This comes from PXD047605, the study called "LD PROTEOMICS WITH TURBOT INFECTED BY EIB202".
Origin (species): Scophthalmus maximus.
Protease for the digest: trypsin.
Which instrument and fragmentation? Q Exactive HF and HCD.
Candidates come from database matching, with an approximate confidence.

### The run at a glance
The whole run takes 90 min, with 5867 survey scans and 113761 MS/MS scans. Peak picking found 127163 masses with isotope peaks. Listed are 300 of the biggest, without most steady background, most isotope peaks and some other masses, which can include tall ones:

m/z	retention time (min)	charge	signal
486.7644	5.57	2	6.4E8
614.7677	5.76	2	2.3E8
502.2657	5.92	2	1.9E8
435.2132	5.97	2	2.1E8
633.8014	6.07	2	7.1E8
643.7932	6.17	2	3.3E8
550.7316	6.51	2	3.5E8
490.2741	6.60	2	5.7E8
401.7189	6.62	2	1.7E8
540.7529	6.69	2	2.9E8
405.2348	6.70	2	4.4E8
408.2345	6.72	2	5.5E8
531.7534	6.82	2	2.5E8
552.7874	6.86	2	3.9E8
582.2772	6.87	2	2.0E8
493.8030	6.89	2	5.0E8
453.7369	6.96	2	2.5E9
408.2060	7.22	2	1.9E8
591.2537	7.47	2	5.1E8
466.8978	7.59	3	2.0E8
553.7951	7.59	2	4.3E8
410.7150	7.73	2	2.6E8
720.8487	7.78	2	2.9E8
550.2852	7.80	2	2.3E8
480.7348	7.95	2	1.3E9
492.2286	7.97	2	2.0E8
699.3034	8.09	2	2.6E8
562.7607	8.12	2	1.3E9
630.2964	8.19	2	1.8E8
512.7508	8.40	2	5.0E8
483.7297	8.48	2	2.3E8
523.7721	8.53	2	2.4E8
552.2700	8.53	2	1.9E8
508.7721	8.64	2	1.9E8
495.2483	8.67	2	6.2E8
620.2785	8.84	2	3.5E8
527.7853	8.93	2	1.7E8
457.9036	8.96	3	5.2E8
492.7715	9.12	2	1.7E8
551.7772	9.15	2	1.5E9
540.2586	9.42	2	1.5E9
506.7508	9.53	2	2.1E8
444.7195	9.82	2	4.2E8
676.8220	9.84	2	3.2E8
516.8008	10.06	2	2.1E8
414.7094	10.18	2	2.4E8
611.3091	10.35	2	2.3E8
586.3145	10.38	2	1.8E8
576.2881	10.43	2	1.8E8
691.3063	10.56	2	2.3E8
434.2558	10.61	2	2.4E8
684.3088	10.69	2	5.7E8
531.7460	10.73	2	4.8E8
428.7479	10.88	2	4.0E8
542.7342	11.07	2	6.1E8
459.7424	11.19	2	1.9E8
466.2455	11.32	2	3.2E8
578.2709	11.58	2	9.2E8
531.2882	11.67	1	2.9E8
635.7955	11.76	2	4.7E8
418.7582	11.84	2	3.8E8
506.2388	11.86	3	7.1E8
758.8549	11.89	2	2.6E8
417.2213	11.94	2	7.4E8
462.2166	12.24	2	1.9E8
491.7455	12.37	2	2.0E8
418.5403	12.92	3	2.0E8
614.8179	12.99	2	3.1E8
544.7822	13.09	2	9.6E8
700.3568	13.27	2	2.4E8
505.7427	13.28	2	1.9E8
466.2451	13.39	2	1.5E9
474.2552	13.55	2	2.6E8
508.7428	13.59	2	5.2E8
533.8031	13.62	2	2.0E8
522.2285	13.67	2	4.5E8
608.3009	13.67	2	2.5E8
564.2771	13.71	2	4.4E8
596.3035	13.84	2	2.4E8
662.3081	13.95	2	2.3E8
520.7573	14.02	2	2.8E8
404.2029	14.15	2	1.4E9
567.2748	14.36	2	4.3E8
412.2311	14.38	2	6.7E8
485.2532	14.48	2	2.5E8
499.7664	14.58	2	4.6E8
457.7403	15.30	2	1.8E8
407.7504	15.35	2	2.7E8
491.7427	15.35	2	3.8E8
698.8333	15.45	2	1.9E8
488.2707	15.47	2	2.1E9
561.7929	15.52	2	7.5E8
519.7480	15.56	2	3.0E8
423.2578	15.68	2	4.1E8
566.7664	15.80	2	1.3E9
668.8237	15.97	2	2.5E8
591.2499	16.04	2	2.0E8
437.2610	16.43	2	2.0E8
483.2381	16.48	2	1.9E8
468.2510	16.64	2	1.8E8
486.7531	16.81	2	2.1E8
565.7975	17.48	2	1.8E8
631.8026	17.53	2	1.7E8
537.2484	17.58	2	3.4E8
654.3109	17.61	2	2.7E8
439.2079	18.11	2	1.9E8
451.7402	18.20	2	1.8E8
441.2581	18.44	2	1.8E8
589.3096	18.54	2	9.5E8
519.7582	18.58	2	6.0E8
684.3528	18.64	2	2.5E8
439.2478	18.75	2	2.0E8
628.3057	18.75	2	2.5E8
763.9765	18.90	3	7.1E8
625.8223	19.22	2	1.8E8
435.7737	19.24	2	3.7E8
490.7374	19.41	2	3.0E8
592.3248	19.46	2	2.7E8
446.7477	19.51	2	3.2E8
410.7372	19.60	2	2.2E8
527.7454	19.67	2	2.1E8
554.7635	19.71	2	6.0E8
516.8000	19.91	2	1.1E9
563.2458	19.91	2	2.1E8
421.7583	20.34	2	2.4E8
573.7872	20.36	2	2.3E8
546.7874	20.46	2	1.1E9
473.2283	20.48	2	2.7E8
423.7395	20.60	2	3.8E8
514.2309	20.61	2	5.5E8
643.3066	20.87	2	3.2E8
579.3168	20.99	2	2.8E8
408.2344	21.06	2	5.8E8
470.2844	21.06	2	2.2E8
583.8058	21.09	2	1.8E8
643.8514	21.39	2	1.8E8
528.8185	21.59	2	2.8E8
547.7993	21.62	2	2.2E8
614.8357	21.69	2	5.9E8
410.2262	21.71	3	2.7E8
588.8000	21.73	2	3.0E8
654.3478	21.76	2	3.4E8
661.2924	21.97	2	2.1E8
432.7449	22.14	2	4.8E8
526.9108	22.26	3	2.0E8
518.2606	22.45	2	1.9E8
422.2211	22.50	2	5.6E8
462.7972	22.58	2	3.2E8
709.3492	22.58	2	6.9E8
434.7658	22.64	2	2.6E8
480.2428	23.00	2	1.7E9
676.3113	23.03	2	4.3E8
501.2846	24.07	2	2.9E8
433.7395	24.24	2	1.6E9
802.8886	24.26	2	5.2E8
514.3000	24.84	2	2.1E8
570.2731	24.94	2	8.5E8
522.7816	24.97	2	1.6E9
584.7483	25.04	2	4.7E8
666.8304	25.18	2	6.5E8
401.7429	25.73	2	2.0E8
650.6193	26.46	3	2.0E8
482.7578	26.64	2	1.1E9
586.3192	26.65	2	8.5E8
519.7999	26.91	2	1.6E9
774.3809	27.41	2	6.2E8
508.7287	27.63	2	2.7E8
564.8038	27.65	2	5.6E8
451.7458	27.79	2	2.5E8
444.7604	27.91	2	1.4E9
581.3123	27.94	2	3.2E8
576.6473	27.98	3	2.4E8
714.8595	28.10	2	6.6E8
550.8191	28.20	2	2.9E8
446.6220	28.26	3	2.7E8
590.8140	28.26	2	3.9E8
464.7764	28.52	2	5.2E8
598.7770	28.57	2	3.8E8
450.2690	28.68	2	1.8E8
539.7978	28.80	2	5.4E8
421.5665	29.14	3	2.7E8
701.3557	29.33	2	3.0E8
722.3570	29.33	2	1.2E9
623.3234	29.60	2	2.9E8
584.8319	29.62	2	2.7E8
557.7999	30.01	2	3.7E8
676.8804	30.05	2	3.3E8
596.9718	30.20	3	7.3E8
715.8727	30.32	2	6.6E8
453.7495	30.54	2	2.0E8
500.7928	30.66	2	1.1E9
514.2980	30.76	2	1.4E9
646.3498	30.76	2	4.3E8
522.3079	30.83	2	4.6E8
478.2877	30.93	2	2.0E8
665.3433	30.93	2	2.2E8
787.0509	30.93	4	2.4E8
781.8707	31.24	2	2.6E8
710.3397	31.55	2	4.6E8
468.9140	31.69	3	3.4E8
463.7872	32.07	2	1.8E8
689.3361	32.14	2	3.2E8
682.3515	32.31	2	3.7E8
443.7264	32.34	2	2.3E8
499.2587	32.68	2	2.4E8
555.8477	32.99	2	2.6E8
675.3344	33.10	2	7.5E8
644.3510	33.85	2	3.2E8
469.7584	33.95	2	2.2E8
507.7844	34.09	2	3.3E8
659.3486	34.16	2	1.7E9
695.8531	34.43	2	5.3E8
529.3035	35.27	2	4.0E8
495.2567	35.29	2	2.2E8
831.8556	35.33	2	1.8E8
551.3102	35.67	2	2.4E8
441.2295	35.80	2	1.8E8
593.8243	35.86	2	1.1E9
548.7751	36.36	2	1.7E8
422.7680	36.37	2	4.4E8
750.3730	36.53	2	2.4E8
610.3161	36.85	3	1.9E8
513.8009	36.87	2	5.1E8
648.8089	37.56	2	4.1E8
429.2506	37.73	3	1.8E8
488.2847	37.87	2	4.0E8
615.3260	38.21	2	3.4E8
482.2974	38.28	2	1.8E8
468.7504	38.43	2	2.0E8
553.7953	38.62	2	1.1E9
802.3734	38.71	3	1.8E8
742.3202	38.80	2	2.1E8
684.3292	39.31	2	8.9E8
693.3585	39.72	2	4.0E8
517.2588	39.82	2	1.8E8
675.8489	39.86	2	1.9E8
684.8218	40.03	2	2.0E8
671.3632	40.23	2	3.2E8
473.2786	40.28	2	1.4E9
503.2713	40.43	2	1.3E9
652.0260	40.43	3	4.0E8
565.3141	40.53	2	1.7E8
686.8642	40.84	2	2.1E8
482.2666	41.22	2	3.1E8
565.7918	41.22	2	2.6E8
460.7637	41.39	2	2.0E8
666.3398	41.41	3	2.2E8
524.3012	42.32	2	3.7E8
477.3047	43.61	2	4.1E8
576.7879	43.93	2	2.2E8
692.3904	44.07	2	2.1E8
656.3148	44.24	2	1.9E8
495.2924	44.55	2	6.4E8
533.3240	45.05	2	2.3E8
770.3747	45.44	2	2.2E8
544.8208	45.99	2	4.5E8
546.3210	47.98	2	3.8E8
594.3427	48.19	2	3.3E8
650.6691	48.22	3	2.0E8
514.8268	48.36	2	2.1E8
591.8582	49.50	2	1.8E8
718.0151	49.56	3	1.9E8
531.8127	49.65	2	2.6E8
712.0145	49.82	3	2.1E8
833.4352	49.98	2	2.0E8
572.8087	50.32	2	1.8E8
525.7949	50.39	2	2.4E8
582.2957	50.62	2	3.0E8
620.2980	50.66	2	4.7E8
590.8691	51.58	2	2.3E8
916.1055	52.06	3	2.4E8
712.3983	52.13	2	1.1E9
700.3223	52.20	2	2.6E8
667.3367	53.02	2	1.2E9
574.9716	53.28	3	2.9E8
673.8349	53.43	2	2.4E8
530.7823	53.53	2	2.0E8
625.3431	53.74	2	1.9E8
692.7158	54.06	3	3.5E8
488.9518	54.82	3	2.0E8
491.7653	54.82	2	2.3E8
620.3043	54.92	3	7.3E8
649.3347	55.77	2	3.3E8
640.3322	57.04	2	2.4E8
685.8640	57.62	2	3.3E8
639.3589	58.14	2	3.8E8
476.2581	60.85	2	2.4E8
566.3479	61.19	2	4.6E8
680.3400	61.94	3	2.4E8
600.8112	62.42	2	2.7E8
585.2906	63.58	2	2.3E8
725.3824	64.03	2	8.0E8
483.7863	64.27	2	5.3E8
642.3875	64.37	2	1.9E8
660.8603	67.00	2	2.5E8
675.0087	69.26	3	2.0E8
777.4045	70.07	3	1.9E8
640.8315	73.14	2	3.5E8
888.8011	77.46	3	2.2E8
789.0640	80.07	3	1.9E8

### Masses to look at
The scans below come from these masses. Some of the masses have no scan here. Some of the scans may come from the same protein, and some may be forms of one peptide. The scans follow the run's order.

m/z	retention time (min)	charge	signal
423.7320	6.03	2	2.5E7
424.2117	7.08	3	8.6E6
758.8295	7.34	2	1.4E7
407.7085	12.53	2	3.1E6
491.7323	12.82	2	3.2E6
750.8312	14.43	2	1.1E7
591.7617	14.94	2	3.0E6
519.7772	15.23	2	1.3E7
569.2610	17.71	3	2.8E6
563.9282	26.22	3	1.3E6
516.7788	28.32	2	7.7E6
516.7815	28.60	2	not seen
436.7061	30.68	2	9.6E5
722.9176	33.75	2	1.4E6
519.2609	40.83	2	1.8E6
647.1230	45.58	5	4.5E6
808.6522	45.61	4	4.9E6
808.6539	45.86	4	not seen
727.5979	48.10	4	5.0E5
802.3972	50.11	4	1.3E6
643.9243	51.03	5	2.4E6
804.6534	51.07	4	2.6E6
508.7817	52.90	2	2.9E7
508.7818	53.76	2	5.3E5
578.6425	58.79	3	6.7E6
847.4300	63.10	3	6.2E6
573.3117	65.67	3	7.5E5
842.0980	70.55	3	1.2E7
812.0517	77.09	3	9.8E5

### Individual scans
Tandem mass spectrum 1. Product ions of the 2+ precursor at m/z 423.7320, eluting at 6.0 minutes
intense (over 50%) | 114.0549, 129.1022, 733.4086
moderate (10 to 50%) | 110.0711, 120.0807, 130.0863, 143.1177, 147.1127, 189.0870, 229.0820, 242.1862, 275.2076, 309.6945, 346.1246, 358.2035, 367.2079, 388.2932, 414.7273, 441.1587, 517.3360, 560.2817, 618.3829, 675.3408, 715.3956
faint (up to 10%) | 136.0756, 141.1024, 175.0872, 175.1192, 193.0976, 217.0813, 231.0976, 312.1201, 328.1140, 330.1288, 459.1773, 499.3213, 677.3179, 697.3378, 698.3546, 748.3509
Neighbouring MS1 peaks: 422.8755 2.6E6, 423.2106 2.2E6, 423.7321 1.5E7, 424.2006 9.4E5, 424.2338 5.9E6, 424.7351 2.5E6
Labelled peaks: 147.11 y1+, 275.21 y2+, 388.29 y3+, 517.34 y4+, 618.38 y5+, 309.69 y5++, 733.41 y6+, 367.21 y6++, 114.05 b1+, 229.08 b2+, 330.13 b3+, 129.10 y1-H2O+, 130.09 y1-NH3+, 499.32 y4-H2O+, 715.40 y6-H2O+, 358.20 y6-H2O++, 312.12 b3-H2O+, 441.16 b4-H2O+, 414.73 p-H2O++, 189.09 int DT-CO, 217.08 int DT, 231.10 int TE, 242.19 int IK, 328.11 int DTE-H2O, 346.12 int DTE
Match: (ac)-ADTEIKK
ID confidence: 0.99
Protein: 40S ribosomal protein S15 (rps15, A0A8D3CNV2)

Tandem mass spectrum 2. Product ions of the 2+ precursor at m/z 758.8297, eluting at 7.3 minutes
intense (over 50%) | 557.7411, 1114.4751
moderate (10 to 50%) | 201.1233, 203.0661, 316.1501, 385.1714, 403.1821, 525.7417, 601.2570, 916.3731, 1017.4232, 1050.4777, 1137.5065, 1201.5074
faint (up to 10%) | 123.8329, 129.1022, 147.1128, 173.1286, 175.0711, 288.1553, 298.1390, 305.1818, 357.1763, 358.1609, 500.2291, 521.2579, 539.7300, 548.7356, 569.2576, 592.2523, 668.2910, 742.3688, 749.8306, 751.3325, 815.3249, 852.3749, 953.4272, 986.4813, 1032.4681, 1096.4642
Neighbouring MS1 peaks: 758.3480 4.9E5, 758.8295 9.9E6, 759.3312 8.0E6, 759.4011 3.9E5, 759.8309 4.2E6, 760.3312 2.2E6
Labelled peaks: 147.11 y1+, 305.18 y3+, 521.26 y5+, 668.29 y6+, 815.32 y7+, 916.37 y8+, 1017.42 y9+, 1114.48 y10+, 557.74 y10++, 1201.51 y11+, 601.26 y11++, 203.07 b2+, 316.15 b3+, 403.18 b4+, 129.10 y1-H2O+, 751.33 y7-CH4SO+, 852.37 y8-CH4SO+, 953.43 y9-CH4SO+, 1050.48 y10-CH4SO+, 1096.46 y10-H2O+, 525.74 y10-CH4SO++, 548.74 y10-H2O++, 1137.51 y11-CH4SO+, 569.26 y11-CH4SO++, 592.25 y11-H2O++, 298.14 b3-H2O+, 385.17 b4-H2O+, 175.07 a2+, 288.16 a3+, 749.83 p-H2O++, 173.13 int LS-CO, 201.12 int LS
Match: SDLSPTTM(ox)M(ox)SEGTK
ID confidence: 0.99
Protein: Putative flavin reductase (NADPH) isoform 2 (SMAX5B_019970, A0A2U9B446)

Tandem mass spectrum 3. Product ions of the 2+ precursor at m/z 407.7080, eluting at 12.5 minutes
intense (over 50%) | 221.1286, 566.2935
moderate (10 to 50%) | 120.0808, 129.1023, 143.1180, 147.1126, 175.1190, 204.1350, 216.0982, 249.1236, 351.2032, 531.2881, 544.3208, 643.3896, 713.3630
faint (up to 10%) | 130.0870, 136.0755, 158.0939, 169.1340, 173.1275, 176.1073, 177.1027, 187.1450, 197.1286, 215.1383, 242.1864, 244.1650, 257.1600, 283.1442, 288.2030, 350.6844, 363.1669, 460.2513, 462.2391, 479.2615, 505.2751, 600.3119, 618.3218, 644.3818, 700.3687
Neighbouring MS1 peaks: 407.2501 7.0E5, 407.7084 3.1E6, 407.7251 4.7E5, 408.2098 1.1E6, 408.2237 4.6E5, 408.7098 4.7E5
Labelled peaks: 147.11 y1+, 204.14 y2+, 351.20 y3+, 479.26 y4+, 566.29 y5+, 713.36 y6+, 249.12 b2+, 129.10 y1-H2O+, 130.09 y1-NH3+, 462.24 y4-NH3+, 221.13 a2+, 216.10 int SQ, 363.17 int FSQ, 120.08 immonium F
Match: TFSQFGK
ID confidence: 0.99
Protein: RRM domain-containing protein (LOC118291944, A0A8D3EAG1)

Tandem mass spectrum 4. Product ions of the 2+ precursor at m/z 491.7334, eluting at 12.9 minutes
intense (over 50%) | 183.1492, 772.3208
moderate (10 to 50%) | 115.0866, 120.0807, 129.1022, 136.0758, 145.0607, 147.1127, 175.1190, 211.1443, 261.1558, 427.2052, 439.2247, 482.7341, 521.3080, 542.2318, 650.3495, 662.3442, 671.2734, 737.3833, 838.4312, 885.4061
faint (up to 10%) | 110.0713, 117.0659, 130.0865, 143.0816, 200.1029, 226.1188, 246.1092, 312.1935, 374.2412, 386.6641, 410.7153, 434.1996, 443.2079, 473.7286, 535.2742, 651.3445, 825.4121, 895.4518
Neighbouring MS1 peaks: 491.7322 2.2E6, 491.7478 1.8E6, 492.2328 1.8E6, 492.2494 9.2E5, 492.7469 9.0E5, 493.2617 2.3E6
Labelled peaks: 175.12 y1+, 427.21 y3+, 542.23 y4+, 671.27 y5+, 772.32 y6+, 386.66 y6++, 885.41 y7+, 443.21 y7++, 211.14 b2+, 312.19 b3+, 434.20 y7-H2O++, 183.15 a2+, 110.07 immonium H
Match: PLTEDHDR
ID confidence: 0.99
Protein: Putative flavin reductase (NADPH) isoform 2 (SMAX5B_019970, A0A2U9B446)

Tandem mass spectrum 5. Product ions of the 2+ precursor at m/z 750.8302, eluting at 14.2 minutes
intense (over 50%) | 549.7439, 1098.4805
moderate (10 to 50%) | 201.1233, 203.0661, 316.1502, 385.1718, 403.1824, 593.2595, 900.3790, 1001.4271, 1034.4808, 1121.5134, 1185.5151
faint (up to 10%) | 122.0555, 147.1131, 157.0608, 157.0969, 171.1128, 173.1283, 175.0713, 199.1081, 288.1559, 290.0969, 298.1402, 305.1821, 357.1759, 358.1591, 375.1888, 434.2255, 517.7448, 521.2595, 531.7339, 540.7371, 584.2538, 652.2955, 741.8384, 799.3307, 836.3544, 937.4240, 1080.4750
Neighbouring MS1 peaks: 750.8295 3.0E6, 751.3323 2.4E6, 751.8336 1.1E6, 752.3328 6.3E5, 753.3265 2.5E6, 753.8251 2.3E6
Compared with scan 2, this peptide measures about 16.00 Da lighter. Recurring here: scan 2's b2+, b3+, b4+, y1+, y3+ and y5+. Moved by the same mass: scan 2's y6+ to 652.30, y7+ to 799.33, y8+ to 900.38, y9+ to 1001.43, y10+ to 1098.48.
Labelled peaks: 147.11 y1+, 305.18 y3+, 434.23 y4+, 521.26 y5+, 652.30 y6+, 799.33 y7+, 900.38 y8+, 1001.43 y9+, 1098.48 y10+, 549.74 y10++, 1185.52 y11+, 593.26 y11++, 203.07 b2+, 316.15 b3+, 403.18 b4+, 937.42 y9-CH4SO+, 1034.48 y10-CH4SO+, 1080.48 y10-H2O+, 517.74 y10-CH4SO++, 540.74 y10-H2O++, 1121.51 y11-CH4SO+, 584.25 y11-H2O++, 298.14 b3-H2O+, 385.17 b4-H2O+, 175.07 a2+, 288.16 a3+, 375.19 a4+, 171.11 int PT-CO, 173.13 int LS-CO, 199.11 int PT, 201.12 int LS
Match: SDLSPTTM(ox)MSEGTK
ID confidence: 0.95
Other possibilities: SDLSPTTMM(ox)SEGTK (0.05)
Protein: Putative flavin reductase (NADPH) isoform 2 (SMAX5B_019970, A0A2U9B446)

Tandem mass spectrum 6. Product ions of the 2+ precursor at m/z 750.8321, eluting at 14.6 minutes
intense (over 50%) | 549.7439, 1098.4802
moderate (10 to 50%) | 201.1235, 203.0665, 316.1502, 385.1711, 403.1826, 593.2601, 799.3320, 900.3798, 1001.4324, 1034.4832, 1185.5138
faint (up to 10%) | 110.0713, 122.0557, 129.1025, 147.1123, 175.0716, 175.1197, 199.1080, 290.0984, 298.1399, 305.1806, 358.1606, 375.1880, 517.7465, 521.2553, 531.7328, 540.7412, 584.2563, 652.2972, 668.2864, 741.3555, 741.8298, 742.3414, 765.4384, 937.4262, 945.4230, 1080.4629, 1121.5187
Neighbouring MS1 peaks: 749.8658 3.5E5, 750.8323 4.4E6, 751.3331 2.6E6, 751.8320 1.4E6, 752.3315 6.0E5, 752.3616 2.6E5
The same precursor as scan 5 and at about the same time. A modification may sit on another residue here, which would move the fragments between the two sites. Recurring here: scan 5's y5+, y7+, y8+, y9+, y10+, y10++, y11+ and y11++.
Labelled peaks: 147.11 y1+, 305.18 y3+, 521.26 y5+, 668.29 y6+, 799.33 y7+, 900.38 y8+, 1001.43 y9+, 1098.48 y10+, 549.74 y10++, 1185.51 y11+, 593.26 y11++, 203.07 b2+, 316.15 b3+, 403.18 b4+, 129.10 y1-H2O+, 937.43 y9-CH4SO+, 1034.48 y10-CH4SO+, 1080.46 y10-H2O+, 517.75 y10-CH4SO++, 540.74 y10-H2O++, 1121.52 y11-CH4SO+, 584.26 y11-H2O++, 298.14 b3-H2O+, 385.17 b4-H2O+, 175.07 a2+, 375.19 a4+, 741.83 p-H2O++, 199.11 int PT, 201.12 int LS
Match: SDLSPTTMM(ox)SEGTK
ID confidence: 0.55
Other possibilities: SDLSPTTM(ox)MSEGTK (0.40)
Protein: Putative flavin reductase (NADPH) isoform 2 (SMAX5B_019970, A0A2U9B446)

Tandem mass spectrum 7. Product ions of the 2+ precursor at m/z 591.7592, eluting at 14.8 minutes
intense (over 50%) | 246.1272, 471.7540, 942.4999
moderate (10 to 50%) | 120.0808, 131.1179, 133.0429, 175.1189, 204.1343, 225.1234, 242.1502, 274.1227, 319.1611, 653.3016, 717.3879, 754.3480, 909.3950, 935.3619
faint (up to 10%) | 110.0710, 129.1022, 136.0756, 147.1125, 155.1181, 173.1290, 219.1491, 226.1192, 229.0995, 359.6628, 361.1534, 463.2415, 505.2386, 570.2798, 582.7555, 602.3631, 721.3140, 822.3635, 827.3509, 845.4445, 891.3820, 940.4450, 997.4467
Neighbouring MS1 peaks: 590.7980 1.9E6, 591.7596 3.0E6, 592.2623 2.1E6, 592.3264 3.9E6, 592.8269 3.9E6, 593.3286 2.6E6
Labelled peaks: 147.11 y1+, 204.13 y2+, 319.16 y3+, 505.24 y4+, 721.31 y6+, 822.36 y7+, 909.40 y8+, 274.12 b2+, 361.15 b3+, 129.10 y1-H2O+, 891.38 y8-H2O+, 133.04 a1+, 246.13 a2+, 582.76 p-H2O++
Match: C(cam)LSTSEWN(deam)GK
ID confidence: 0.99
Protein: Putative flavin reductase (NADPH) isoform 2 (SMAX5B_019970, A0A2U9B446)

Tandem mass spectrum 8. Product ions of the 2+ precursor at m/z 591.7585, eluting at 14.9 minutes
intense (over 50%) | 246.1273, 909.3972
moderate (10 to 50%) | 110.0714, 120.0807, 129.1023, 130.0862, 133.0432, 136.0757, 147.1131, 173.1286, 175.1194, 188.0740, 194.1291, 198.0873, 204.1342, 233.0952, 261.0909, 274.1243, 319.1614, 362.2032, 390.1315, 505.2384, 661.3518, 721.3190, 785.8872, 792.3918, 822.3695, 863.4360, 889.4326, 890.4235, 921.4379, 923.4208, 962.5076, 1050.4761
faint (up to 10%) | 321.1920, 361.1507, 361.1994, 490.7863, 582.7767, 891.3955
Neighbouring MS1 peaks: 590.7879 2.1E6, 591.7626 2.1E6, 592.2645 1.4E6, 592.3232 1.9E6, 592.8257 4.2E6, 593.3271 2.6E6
Same precursor as scan 7 and at about the same time. The peaks in common include scan 7's b3+, y1+, y2+, y3+, y4+, y6+, y7+ and y8+.
Labelled peaks: 147.11 y1+, 204.13 y2+, 319.16 y3+, 505.24 y4+, 721.32 y6+, 822.37 y7+, 909.40 y8+, 274.12 b2+, 361.15 b3+, 129.10 y1-H2O+, 130.09 y1-NH3+, 891.40 y8-H2O+, 133.04 a1+, 246.13 a2+
Match: C(cam)LSTSEWN(deam)GK
ID confidence: 0.99
Protein: Putative flavin reductase (NADPH) isoform 2 (SMAX5B_019970, A0A2U9B446)

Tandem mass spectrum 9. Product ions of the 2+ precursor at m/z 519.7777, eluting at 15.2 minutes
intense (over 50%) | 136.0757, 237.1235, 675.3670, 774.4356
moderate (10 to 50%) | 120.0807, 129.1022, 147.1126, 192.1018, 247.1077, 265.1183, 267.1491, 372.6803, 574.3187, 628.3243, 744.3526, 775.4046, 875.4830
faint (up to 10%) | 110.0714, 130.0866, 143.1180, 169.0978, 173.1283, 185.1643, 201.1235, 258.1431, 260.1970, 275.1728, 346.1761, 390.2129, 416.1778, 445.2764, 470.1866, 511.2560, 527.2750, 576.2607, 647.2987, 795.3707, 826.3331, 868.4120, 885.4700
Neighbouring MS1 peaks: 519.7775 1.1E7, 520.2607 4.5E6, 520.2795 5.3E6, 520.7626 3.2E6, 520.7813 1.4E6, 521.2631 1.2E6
Labelled peaks: 147.11 y1+, 260.20 y2+, 445.28 y4+, 574.32 y5+, 675.37 y6+, 774.44 y7+, 875.48 y8+, 265.12 b2+, 129.10 y1-H2O+, 130.09 y1-NH3+, 247.11 b2-H2O+, 346.18 b3-H2O+, 576.26 b5-H2O+, 237.12 a2+, 173.13 int TV-CO, 201.12 int TV, 416.18 int TENA, 136.08 immonium Y
Match: YTVTENALK
ID confidence: 0.99
Protein: Putative flavin reductase (NADPH) isoform 2 (SMAX5B_019970, A0A2U9B446)

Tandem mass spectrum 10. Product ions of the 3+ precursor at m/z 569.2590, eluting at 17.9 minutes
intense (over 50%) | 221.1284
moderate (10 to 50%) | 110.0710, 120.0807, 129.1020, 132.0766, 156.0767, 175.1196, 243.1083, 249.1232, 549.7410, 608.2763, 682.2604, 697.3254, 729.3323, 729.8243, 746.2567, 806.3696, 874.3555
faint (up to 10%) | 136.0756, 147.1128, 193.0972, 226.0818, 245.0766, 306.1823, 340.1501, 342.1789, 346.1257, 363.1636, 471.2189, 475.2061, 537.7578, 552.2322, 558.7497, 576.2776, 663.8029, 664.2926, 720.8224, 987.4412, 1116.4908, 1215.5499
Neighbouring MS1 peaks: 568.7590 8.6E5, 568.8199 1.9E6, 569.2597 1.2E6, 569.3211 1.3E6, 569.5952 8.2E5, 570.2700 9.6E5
Labelled peaks: 156.08 y1+, 746.26 y6+, 874.36 y7+, 987.44 y8+, 1116.49 y9+, 558.75 y9++, 1215.55 y10+, 608.28 y10++, 729.33 y12++, 249.12 b2+, 363.16 b3+, 682.26 y6-CH4SO+, 549.74 y9-H2O++, 576.28 y10-CH4SO++, 663.80 y11-NH3++, 697.33 y12-CH4SO++, 720.82 y12-NH3++, 221.13 a2+, 243.11 int NQ, 342.18 int NQV, 471.22 int NQVE, 110.07 immonium H, 120.08 immonium F
Match: TFNQVEIKPEM(ox)C(cam)GH
ID confidence: 0.95
Protein: 40S ribosomal protein S15 (rps15, A0A8D3CNV2)

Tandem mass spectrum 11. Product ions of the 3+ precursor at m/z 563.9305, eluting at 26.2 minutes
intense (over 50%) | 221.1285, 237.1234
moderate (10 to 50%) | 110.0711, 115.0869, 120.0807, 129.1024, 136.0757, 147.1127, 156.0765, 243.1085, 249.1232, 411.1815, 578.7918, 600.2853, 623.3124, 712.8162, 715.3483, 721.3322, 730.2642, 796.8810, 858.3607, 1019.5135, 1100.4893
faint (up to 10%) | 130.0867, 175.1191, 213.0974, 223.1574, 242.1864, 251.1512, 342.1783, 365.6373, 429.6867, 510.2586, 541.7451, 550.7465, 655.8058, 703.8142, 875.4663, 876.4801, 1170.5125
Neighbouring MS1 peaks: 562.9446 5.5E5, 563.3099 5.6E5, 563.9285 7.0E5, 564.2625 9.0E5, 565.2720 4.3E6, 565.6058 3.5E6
Compared with scan 10, the neutral mass is about 15.99 Da lighter. The peaks in common include scan 10's b2+ and y1+. Moved by the same mass, divided by the ion's charge: scan 10's y6+ to 730.26, y7+ to 858.36, y9+ to 1100.49, y9++ to 550.75, y10++ to 600.29.
Labelled peaks: 156.08 y1+, 213.10 y2+, 730.26 y6+, 365.64 y6++, 858.36 y7+, 429.69 y7++, 1100.49 y9+, 550.75 y9++, 600.29 y10++, 721.33 y12++, 249.12 b2+, 541.75 y9-H2O++, 655.81 y11-NH3++, 712.82 y12-NH3++, 221.13 a2+, 242.19 int IK, 243.11 int NQ, 342.18 int NQV, 110.07 immonium H, 120.08 immonium F
Match: TFNQVEIKPEMC(cam)GH
ID confidence: 0.99
Protein: 40S ribosomal protein S15 (rps15, A0A8D3CNV2)

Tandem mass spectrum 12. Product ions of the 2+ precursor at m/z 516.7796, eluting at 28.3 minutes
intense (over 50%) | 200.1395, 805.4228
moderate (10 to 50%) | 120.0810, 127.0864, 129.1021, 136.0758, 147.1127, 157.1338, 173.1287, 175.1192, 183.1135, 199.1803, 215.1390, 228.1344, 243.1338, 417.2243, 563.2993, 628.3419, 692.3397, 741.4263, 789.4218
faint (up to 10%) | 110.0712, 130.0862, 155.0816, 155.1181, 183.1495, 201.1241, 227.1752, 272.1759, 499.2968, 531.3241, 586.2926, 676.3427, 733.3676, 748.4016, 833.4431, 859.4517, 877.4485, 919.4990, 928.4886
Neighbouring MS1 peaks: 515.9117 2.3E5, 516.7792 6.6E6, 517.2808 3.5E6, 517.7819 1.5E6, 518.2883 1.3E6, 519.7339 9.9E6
Labelled peaks: 175.12 y1+, 563.30 y5+, 692.34 y6+, 805.42 y7+, 228.13 b2+, 499.30 y5-CH4SO+, 628.34 y6-CH4SO+, 741.43 y7-CH4SO+, 200.14 a2+
Match: NILEAM(ox)IGR
ID confidence: 0.98
Protein: Putative flavin reductase (NADPH) isoform 2 (SMAX5B_019970, A0A2U9B446)

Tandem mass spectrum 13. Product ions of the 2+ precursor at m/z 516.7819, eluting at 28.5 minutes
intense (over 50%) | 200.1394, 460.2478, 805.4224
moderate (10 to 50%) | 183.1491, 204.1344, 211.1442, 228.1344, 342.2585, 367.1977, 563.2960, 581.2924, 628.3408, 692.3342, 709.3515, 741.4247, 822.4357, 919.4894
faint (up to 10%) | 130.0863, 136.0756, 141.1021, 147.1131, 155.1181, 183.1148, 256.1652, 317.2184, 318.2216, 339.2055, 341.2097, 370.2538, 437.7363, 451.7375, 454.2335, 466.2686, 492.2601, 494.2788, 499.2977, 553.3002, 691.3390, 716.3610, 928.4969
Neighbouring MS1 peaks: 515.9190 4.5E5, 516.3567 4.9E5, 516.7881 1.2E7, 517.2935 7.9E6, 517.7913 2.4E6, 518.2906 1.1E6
Same precursor as scan 12 and at about the same time. Recurring here: scan 12's b2+, y5+, y6+ and y7+.
Labelled peaks: 492.26 y4+, 563.30 y5+, 692.33 y6+, 805.42 y7+, 228.13 b2+, 499.30 y5-CH4SO+, 628.34 y6-CH4SO+, 741.42 y7-CH4SO+, 200.14 a2+
Match: NILEAM(ox)IGR
ID confidence: 0.95
Protein: Putative flavin reductase (NADPH) isoform 2 (SMAX5B_019970, A0A2U9B446)

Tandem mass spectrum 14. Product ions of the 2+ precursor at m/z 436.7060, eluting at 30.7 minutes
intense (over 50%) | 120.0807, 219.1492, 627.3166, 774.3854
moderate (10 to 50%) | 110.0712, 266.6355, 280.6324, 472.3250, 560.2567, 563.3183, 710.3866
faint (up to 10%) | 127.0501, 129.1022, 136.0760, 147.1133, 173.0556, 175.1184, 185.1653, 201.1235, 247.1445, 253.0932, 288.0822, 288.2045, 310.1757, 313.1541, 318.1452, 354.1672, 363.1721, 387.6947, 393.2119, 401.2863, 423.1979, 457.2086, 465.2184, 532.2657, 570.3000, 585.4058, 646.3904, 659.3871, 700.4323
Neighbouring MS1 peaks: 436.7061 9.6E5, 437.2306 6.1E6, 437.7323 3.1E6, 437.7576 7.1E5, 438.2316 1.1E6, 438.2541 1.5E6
Labelled peaks: no assignments
Match: no reliable match

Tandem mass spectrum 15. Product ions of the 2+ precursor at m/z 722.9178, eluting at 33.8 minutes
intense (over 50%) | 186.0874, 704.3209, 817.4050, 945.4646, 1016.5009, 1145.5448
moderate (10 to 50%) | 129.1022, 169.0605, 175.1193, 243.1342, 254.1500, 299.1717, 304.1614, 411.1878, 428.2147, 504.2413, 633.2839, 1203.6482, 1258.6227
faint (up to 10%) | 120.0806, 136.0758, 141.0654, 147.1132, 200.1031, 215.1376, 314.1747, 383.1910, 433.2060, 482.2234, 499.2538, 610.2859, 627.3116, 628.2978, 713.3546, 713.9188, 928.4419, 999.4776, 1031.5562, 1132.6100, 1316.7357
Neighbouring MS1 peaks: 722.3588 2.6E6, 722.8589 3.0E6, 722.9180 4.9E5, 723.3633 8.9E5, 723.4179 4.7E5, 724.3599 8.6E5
Labelled peaks: 147.11 y1+, 1031.56 y9+, 1132.61 y10+, 1203.65 y11+, 1316.74 y12+, 129.10 y1-H2O+, 713.92 p-H2O++
Match: KLATAVTEELLEK
ID confidence: 0.90
Protein: RRM domain-containing protein (LOC118291944, A0A8D3EAG1)
Probably mixed in: ANLEAQIAEAEER (2+), giving 175.12 y1+, 186.09 b2+, 299.17 b3+, 304.16 y2+, 428.21 b4+, 433.21 y3+, 499.25 b5+, 504.24 y4+, 627.31 b6+, 633.28 y5+, 704.32 y6+, 817.41 y7+, 945.46 y8+, 1016.50 y9+, 1145.54 y10+, 1258.62 y11+

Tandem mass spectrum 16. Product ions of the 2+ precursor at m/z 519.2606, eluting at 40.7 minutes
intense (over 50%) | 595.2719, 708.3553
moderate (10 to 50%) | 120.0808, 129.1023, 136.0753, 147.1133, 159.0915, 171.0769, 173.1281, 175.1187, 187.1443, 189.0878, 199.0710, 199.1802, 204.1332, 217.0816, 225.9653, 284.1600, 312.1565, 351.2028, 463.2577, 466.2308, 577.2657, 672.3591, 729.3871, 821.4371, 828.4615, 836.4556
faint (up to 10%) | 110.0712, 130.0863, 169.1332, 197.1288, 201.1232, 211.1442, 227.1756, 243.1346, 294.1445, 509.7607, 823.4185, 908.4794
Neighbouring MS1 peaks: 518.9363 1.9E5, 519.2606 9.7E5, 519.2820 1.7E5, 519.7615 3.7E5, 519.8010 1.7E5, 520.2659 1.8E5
Labelled peaks: 147.11 y1+, 204.13 y2+, 351.20 y3+, 466.23 y4+, 595.27 y5+, 708.36 y6+, 821.44 y7+, 908.48 y8+, 217.08 b2+, 129.10 y1-H2O+, 130.09 y1-NH3+, 577.27 y5-H2O+, 199.07 b2-H2O+, 312.16 b3-H2O+, 189.09 a2+, 173.13 int SI-CO, 199.18 int IL-CO, 201.12 int SI, 227.18 int IL, 243.13 int LE, 120.08 immonium F
Match: ESILEDFGK
ID confidence: 0.99
Protein: RRM domain-containing protein (LOC118291944, A0A8D3EAG1)

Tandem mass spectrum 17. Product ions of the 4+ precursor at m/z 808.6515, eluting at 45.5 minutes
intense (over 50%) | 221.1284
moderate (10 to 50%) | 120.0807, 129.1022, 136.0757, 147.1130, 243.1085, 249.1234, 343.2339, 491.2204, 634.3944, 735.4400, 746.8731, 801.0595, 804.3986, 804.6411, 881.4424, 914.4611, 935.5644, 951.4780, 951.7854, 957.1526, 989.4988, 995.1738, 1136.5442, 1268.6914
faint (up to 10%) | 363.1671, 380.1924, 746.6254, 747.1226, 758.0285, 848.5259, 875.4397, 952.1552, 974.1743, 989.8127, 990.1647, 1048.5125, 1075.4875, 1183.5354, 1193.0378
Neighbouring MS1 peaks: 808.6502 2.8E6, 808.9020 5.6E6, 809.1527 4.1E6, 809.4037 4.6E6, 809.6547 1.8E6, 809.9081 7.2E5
Labelled peaks: 147.11 y1+, 343.23 y3+, 634.39 y5+, 735.44 y6+, 848.53 y7+, 935.56 y8+, 1268.69 y11+, 1136.54 y19++, 758.03 y19+++, 881.44 y22+++, 914.46 y23+++, 957.15 y24+++, 995.17 y25+++, 746.63 y25++++, 249.12 b2+, 363.17 b3+, 491.22 b4+, 1075.49 b18++, 129.10 y1-H2O+, 1183.54 b20-H2O++, 221.13 a2+, 804.40 p-NH3++++, 243.11 int NQ, 120.08 immonium F, 136.08 immonium Y, 746.87 y25++++ 13C, 747.12 y25++++ 13C2
Match: TFNQVEIKPEM(ox)C(cam)GHYLGEFSITYKPVK
ID confidence: 0.99
Protein: 40S ribosomal protein S15 (rps15, A0A8D3CNV2)

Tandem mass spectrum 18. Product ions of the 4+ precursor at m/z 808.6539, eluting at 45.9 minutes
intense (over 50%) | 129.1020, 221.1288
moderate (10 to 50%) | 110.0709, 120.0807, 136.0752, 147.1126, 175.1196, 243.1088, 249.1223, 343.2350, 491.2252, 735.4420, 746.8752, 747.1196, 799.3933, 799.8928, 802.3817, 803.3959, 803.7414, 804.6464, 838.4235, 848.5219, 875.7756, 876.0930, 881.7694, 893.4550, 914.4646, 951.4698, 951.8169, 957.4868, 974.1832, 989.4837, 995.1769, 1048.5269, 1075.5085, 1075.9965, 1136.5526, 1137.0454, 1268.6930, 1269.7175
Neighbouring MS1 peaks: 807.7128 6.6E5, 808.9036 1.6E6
Same precursor as scan 17 and at about the same time. Recurring here: that scan's y1+, y3+, y6+, y7+, y11+, y19++, y23+++ and y25+++.
Labelled peaks: 147.11 y1+, 343.24 y3+, 735.44 y6+, 848.52 y7+, 1268.69 y11+, 1136.55 y19++, 838.42 y21+++, 914.46 y23+++, 995.18 y25+++, 249.12 b2+, 491.23 b4+, 1075.51 b18++, 129.10 y1-H2O+, 221.13 a2+, 243.11 int NQ, 110.07 immonium H, 120.08 immonium F, 136.08 immonium Y, 1137.05 y19++ 13C
Match: TFNQVEIKPEM(ox)C(cam)GHYLGEFSITYKPVK
ID confidence: 0.90
Protein: 40S ribosomal protein S15 (rps15, A0A8D3CNV2)

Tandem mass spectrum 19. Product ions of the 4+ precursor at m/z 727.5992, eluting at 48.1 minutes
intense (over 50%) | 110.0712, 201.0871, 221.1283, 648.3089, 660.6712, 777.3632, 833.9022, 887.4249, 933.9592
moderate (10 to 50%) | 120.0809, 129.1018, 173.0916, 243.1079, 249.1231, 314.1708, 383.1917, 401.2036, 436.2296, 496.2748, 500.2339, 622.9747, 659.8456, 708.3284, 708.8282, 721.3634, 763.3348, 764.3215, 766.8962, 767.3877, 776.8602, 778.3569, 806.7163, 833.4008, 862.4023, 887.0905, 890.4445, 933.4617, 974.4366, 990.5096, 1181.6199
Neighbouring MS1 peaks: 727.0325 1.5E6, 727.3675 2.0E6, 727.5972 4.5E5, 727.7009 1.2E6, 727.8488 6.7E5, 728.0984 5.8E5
Labelled peaks: no assignments
Match: unknown

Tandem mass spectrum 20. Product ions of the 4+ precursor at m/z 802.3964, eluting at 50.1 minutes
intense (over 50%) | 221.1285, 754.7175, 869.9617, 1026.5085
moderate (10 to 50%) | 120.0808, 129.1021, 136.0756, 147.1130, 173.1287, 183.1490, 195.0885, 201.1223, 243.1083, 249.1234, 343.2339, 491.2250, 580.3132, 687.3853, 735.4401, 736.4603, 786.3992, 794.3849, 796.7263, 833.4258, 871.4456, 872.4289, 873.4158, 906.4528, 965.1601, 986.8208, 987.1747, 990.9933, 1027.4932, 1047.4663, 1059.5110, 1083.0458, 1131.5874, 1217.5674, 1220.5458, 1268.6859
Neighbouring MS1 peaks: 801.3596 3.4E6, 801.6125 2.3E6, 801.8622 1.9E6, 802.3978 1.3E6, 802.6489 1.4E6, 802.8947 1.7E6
Labelled peaks: 147.11 y1+, 343.23 y3+, 735.44 y6+, 1268.69 y11+, 869.96 y15++, 580.31 y15+++, 986.82 y25+++, 249.12 b2+, 491.23 b4+, 129.10 y1-H2O+, 221.13 a2+, 120.08 immonium F, 136.08 immonium Y
Match: TFNQVEIKPEMC(triox)GHYLGEFSITYKPVK
ID confidence: 0.35
Other possibilities: something unlisted (0.65)
Protein: 40S ribosomal protein S15 (rps15, A0A8D3CNV2), if the peptide is right

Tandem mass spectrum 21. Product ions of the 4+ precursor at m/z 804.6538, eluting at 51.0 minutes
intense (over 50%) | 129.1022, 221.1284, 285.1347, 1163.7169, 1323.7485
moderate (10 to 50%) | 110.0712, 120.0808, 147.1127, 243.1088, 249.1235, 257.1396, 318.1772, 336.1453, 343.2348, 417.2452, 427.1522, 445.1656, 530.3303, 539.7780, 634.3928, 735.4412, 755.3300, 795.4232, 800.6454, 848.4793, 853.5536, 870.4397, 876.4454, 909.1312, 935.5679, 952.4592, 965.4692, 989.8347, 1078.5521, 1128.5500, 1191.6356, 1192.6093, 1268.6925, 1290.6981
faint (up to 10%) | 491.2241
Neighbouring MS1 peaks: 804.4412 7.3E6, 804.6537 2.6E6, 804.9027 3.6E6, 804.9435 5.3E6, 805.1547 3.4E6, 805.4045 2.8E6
Compared with scan 17, this peptide measures about 15.99 Da lighter. The peaks in common include scan 17's b2+, b4+, y1+, y3+, y5+, y6+, y8+ and y11+. Shifted by that mass, divided by the ion's charge: scan 17's y19++ to 1128.55, y23+++ to 909.13, y25+++ to 989.83.
Labelled peaks: 147.11 y1+, 343.23 y3+, 634.39 y5+, 735.44 y6+, 935.57 y8+, 1268.69 y11+, 1128.55 y19++, 1192.61 y20++, 909.13 y23+++, 989.83 y25+++, 249.12 b2+, 491.22 b4+, 129.10 y1-H2O+, 221.13 a2+, 243.11 int NQ, 110.07 immonium H, 120.08 immonium F
Match: TFNQVEIKPEMC(cam)GHYLGEFSITYKPVK
ID confidence: 0.90
Protein: 40S ribosomal protein S15 (rps15, A0A8D3CNV2)

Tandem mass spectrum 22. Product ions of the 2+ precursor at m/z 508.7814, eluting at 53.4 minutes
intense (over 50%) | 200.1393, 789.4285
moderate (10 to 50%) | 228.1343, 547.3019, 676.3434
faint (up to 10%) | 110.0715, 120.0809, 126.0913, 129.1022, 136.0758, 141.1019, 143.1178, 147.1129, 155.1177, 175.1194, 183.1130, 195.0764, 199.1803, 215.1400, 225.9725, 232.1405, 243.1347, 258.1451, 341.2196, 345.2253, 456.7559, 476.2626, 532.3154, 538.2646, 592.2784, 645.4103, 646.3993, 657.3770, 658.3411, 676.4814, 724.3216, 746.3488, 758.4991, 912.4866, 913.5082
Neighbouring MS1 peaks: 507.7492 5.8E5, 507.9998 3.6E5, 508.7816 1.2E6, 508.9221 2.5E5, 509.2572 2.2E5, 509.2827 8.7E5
Compared with scan 12, the neutral mass is about 16.00 Da lighter. The peaks in common include that scan's b2+ and y1+. Moved by the same mass: scan 12's y5+ to 547.30, y6+ to 676.34, y7+ to 789.43.
Labelled peaks: 175.12 y1+, 232.14 y2+, 345.23 y3+, 476.26 y4+, 547.30 y5+, 676.34 y6+, 789.43 y7+, 228.13 b2+, 341.22 b3+, 658.34 y6-H2O+, 200.14 a2+, 215.14 int LE-CO, 243.13 int LE
Match: NILEAMIGR
ID confidence: 0.99
Protein: Putative flavin reductase (NADPH) isoform 2 (SMAX5B_019970, A0A2U9B446)

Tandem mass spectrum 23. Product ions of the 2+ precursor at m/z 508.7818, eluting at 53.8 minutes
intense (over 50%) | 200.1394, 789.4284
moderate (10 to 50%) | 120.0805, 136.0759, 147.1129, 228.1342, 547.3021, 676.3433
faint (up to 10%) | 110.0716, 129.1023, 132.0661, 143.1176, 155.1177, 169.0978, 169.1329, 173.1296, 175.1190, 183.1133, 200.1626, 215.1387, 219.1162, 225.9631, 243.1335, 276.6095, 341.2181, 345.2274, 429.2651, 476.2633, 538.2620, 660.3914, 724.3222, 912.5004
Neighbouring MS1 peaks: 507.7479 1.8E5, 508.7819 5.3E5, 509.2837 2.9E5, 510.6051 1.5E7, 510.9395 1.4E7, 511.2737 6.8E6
Same precursor as scan 22 and at about the same time. The peaks in common include scan 22's b2+, b3+, y1+, y3+, y4+, y5+, y6+ and y7+.
Labelled peaks: 175.12 y1+, 345.23 y3+, 476.26 y4+, 547.30 y5+, 676.34 y6+, 789.43 y7+, 228.13 b2+, 341.22 b3+, 200.14 a2+, 215.14 int LE-CO, 243.13 int LE
Match: NILEAMIGR
ID confidence: 0.99
Protein: Putative flavin reductase (NADPH) isoform 2 (SMAX5B_019970, A0A2U9B446)

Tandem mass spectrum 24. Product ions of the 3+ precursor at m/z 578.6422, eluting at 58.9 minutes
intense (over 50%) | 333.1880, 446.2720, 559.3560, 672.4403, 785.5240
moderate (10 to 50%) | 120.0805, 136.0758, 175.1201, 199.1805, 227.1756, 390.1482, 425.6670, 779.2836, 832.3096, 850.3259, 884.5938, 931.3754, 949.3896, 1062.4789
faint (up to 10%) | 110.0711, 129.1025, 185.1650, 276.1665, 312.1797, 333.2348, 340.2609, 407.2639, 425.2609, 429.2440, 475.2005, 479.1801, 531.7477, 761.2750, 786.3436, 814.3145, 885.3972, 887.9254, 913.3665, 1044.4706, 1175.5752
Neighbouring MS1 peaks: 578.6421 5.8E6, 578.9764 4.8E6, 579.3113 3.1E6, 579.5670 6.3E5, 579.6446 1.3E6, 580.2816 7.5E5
Labelled peaks: 175.12 y1+, 276.17 y2+, 333.19 y3+, 446.27 y4+, 559.36 y5+, 672.44 y6+, 785.52 y7+, 884.59 y8+, 479.18 b4+, 779.28 b7+, 850.33 b8+, 949.39 b9+, 1062.48 b10+, 429.24 y4-NH3+, 761.28 b7-H2O+, 832.31 b8-H2O+, 885.40 b9-CH4SO+, 931.38 b9-H2O+, 1044.47 b10-H2O+, 199.18 int II-CO, 227.18 int II, 340.26 int III
Match: TTM(ox)EGQDAVIIILGTR
ID confidence: 0.99
Protein: Putative flavin reductase (NADPH) isoform 2 (SMAX5B_019970, A0A2U9B446)

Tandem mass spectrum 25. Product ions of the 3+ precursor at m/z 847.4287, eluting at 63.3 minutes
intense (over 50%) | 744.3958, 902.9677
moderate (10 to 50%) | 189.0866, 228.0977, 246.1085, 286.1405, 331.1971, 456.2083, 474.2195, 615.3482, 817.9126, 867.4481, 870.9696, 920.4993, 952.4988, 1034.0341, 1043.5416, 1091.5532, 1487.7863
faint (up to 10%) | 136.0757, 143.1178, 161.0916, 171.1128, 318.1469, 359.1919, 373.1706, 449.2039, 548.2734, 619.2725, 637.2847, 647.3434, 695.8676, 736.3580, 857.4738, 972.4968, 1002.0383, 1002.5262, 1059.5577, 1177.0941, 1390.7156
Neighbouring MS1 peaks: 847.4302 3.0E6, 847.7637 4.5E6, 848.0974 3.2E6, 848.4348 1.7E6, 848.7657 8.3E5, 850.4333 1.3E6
Labelled peaks: 615.35 y5+, 857.47 y7+, 972.50 y8+, 1043.54 y9+, 647.34 y11++, 695.87 y12++, 1487.79 y13+, 744.40 y13++, 817.91 y14++, 867.45 y15++, 902.97 y16++, 952.50 y17++, 1034.03 y18++, 1091.55 y19++, 189.09 b2+, 246.11 b3+, 359.19 b4+, 474.22 b5+, 637.28 b6+, 736.36 b7+, 870.97 y16-CH4SO++, 920.50 y17-CH4SO++, 1002.04 y18-CH4SO++, 228.10 b3-H2O+, 456.21 b5-H2O+, 619.27 b6-H2O+, 161.09 a2+, 331.20 a4+, 143.12 int GL-CO, 171.11 int GL, 286.14 int GLD, 318.15 int AVM(ox), 373.17 int SGLD, 449.20 int GLDY, 136.08 immonium Y
Match: TSGLDYVAVM(ox)PPHIADELPLTER
ID confidence: 0.99
Protein: Putative flavin reductase (NADPH) isoform 2 (SMAX5B_019970, A0A2U9B446)

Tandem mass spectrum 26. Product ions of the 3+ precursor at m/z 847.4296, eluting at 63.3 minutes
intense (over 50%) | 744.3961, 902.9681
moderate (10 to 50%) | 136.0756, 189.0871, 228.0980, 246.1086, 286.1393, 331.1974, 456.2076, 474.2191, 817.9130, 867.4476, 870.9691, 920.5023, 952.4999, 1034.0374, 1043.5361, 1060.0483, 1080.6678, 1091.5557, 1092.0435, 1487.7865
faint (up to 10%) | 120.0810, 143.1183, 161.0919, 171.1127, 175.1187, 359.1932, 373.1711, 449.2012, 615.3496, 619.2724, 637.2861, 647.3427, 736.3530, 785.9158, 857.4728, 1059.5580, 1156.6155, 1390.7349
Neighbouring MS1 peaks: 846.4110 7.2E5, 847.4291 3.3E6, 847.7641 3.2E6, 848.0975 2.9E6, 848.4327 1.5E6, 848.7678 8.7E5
Same precursor as scan 25 and at about the same time. The peaks in common include scan 25's y13+, y13++, y14++, y15++, y16++, y17++, y18++ and y19++.
Labelled peaks: 175.12 y1+, 615.35 y5+, 857.47 y7+, 1043.54 y9+, 1156.62 y10+, 647.34 y11++, 1390.73 y12+, 1487.79 y13+, 744.40 y13++, 817.91 y14++, 867.45 y15++, 902.97 y16++, 952.50 y17++, 1034.04 y18++, 1091.56 y19++, 189.09 b2+, 246.11 b3+, 359.19 b4+, 474.22 b5+, 637.29 b6+, 736.35 b7+, 785.92 y14-CH4SO++, 870.97 y16-CH4SO++, 920.50 y17-CH4SO++, 228.10 b3-H2O+, 456.21 b5-H2O+, 619.27 b6-H2O+, 161.09 a2+, 331.20 a4+, 143.12 int GL-CO, 171.11 int GL, 286.14 int GLD, 373.17 int SGLD, 449.20 int GLDY, 136.08 immonium Y
Match: TSGLDYVAVM(ox)PPHIADELPLTER
ID confidence: 0.99
Protein: Putative flavin reductase (NADPH) isoform 2 (SMAX5B_019970, A0A2U9B446)

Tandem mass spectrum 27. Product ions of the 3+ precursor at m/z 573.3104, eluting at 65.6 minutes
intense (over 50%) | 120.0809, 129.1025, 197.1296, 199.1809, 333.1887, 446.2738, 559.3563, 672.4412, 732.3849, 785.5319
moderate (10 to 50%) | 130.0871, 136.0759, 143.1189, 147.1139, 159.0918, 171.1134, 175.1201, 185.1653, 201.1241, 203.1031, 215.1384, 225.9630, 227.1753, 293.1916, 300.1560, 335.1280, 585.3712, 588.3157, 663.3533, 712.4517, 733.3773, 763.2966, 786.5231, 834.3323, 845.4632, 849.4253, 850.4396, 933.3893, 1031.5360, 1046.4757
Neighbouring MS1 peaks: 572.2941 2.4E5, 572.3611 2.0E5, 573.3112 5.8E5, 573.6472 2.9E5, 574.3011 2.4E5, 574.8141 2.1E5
Compared with scan 24, this peptide measures about 16.00 Da lighter. The peaks in common include that scan's y1+, y3+, y4+, y5+, y6+ and y7+. Shifted by that mass: that scan's b7+ to 763.30, b8+ to 834.33, b9+ to 933.39, b10+ to 1046.48.
Labelled peaks: 175.12 y1+, 333.19 y3+, 446.27 y4+, 559.36 y5+, 672.44 y6+, 785.53 y7+, 203.10 b2+, 763.30 b7+, 834.33 b8+, 933.39 b9+, 1046.48 b10+
Match: TTMEGQDAVIIILGTR
ID confidence: 0.99
Protein: Putative flavin reductase (NADPH) isoform 2 (SMAX5B_019970, A0A2U9B446)

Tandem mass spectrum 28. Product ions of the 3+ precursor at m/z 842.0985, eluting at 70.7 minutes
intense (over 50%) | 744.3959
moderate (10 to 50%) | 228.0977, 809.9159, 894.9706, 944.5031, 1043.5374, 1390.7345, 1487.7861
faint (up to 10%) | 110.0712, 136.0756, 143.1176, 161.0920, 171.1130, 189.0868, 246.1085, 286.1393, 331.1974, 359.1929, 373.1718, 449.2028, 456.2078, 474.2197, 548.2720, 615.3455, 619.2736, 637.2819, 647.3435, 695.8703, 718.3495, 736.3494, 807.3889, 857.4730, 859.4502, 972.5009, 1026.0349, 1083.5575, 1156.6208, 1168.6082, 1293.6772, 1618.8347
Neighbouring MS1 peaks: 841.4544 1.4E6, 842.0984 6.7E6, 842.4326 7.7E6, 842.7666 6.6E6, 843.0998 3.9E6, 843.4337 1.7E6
Compared with scan 25, this peptide measures about 15.99 Da lighter. The peaks in common include scan 25's y5+, y7+, y8+, y9+, y11++, y12++, y13+ and y13++. Moved by the same mass, divided by the ion's charge: that scan's y14++ to 809.92, y15++ to 859.45, y16++ to 894.97, y17++ to 944.50, y18++ to 1026.03.
Labelled peaks: 615.35 y5+, 857.47 y7+, 972.50 y8+, 1043.54 y9+, 1156.62 y10+, 1293.68 y11+, 647.34 y11++, 1390.73 y12+, 695.87 y12++, 1487.79 y13+, 744.40 y13++, 1618.83 y14+, 809.92 y14++, 859.45 y15++, 894.97 y16++, 944.50 y17++, 1026.03 y18++, 1083.56 y19++, 1168.61 y21++, 189.09 b2+, 246.11 b3+, 359.19 b4+, 474.22 b5+, 637.28 b6+, 736.35 b7+, 807.39 b8+, 228.10 b3-H2O+, 456.21 b5-H2O+, 619.27 b6-H2O+, 161.09 a2+, 331.20 a4+, 143.12 int GL-CO, 171.11 int GL, 286.14 int GLD, 373.17 int SGLD, 449.20 int GLDY, 110.07 immonium H, 136.08 immonium Y
Match: TSGLDYVAVMPPHIADELPLTER
ID confidence: 0.99
Protein: Putative flavin reductase (NADPH) isoform 2 (SMAX5B_019970, A0A2U9B446)

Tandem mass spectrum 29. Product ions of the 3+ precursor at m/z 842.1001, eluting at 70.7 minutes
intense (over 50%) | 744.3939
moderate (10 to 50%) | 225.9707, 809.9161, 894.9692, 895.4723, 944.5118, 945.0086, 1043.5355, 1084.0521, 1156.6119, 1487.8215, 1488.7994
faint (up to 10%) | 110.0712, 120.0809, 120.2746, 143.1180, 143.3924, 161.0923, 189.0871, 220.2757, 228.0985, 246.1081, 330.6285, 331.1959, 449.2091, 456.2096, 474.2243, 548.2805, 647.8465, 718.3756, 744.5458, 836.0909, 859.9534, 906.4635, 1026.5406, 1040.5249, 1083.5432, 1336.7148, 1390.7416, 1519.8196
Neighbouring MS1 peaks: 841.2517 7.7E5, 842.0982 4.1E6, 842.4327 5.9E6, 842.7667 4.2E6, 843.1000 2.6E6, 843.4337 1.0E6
The same precursor as scan 28 and at about the same time. The peaks in common include scan 28's y9+, y10+, y12+, y13++, y14++, y16++, y17++ and y19++.
Labelled peaks: 1043.54 y9+, 1156.61 y10+, 1390.74 y12+, 744.39 y13++, 809.92 y14++, 894.97 y16++, 944.51 y17++, 1083.54 y19++, 189.09 b2+, 246.11 b3+, 474.22 b5+, 906.46 b9+, 228.10 b3-H2O+, 456.21 b5-H2O+, 161.09 a2+, 836.09 p-H2O+++, 110.07 immonium H, 895.47 y16++ 13C, 945.01 y17++ 13C, 1084.05 y19++ 13C
Match: TSGLDYVAVMPPHIADELPLTER
ID confidence: 0.99
Protein: Putative flavin reductase (NADPH) isoform 2 (SMAX5B_019970, A0A2U9B446)

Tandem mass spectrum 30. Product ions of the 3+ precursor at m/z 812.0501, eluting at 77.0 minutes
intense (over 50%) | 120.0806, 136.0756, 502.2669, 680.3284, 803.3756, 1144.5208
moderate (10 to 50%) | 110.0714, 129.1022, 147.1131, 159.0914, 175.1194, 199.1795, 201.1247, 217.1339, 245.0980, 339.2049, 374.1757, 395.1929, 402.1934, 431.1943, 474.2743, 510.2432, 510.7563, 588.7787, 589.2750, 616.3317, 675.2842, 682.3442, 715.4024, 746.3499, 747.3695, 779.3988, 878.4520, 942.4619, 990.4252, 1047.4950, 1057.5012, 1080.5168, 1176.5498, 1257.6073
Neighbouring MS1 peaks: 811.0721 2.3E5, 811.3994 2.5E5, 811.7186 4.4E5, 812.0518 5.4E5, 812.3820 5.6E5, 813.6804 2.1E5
Labelled peaks: no assignments
Match: unidentified

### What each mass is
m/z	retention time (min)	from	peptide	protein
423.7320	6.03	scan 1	(ac)-ADTEIKK	rps15
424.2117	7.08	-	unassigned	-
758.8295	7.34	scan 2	SDLSPTTM(ox)M(ox)SEGTK	Putative flavin reductase (NADPH) isoform 2 (A0A2U9B446)
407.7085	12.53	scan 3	TFSQFGK	RRM domain-containing protein (A0A8D3EAG1)
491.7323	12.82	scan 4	PLTEDHDR	Putative flavin reductase (NADPH) isoform 2 (A0A2U9B446)
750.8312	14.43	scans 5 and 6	SDLSPTTM(ox)MSEGTK (site uncertain)	Putative flavin reductase (NADPH) isoform 2 (A0A2U9B446)
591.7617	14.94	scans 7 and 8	C(cam)LSTSEWN(deam)GK	Putative flavin reductase (NADPH) isoform 2 (A0A2U9B446)
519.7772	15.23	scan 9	YTVTENALK	Putative flavin reductase (NADPH) isoform 2 (A0A2U9B446)
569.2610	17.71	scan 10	TFNQVEIKPEM(ox)C(cam)GH	rps15
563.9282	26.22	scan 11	TFNQVEIKPEMC(cam)GH	rps15
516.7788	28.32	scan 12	NILEAM(ox)IGR	Putative flavin reductase (NADPH) isoform 2 (A0A2U9B446)
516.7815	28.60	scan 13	NILEAM(ox)IGR	Putative flavin reductase (NADPH) isoform 2 (A0A2U9B446)
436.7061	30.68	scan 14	unassigned	-
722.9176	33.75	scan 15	KLATAVTEELLEK	RRM domain-containing protein (A0A8D3EAG1)
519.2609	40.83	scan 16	ESILEDFGK	RRM domain-containing protein (A0A8D3EAG1)
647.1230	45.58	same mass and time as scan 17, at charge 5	TFNQVEIKPEM(ox)C(cam)GHYLGEFSITYKPVK	rps15
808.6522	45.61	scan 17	TFNQVEIKPEM(ox)C(cam)GHYLGEFSITYKPVK	rps15
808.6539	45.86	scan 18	TFNQVEIKPEM(ox)C(cam)GHYLGEFSITYKPVK	rps15
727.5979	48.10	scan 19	unassigned	-
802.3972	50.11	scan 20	TFNQVEIKPEMC(triox)GHYLGEFSITYKPVK (only a guess)	rps15, if the peptide is right
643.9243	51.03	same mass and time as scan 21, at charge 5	TFNQVEIKPEMC(cam)GHYLGEFSITYKPVK	rps15
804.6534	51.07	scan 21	TFNQVEIKPEMC(cam)GHYLGEFSITYKPVK	rps15
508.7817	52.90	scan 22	NILEAMIGR	Putative flavin reductase (NADPH) isoform 2 (A0A2U9B446)
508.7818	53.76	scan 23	NILEAMIGR	Putative flavin reductase (NADPH) isoform 2 (A0A2U9B446)
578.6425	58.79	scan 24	TTM(ox)EGQDAVIIILGTR	Putative flavin reductase (NADPH) isoform 2 (A0A2U9B446)
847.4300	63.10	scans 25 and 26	TSGLDYVAVM(ox)PPHIADELPLTER	Putative flavin reductase (NADPH) isoform 2 (A0A2U9B446)
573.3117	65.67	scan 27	TTMEGQDAVIIILGTR	Putative flavin reductase (NADPH) isoform 2 (A0A2U9B446)
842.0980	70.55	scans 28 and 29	TSGLDYVAVMPPHIADELPLTER	Putative flavin reductase (NADPH) isoform 2 (A0A2U9B446)
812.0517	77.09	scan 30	unassigned	-

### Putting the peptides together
- Scans 1, 10, 11, 17, 18 and 21: 3 peptides of 40S ribosomal protein S15 (rps15, A0A8D3CNV2). These scans cover residues 20-26 and 119-145 of its 163 residues. Scan 20 may belong here too.
- Scans 2, 4, 5, 6, 7, 8, 9, 12, 13, 22, 23, 24, 25, 26, 27, 28 and 29: 7 peptides of Putative flavin reductase (NADPH) isoform 2 (SMAX5B_019970, A0A2U9B446). These scans cover residues 64-102, 128-135, 142-173 and 189-198 of its 207 residues.
- Scans 3, 15 and 16: 3 peptides of RRM domain-containing protein (LOC118291944, A0A8D3EAG1). These scans cover residues 272-280 and 359-378 of its 643 residues.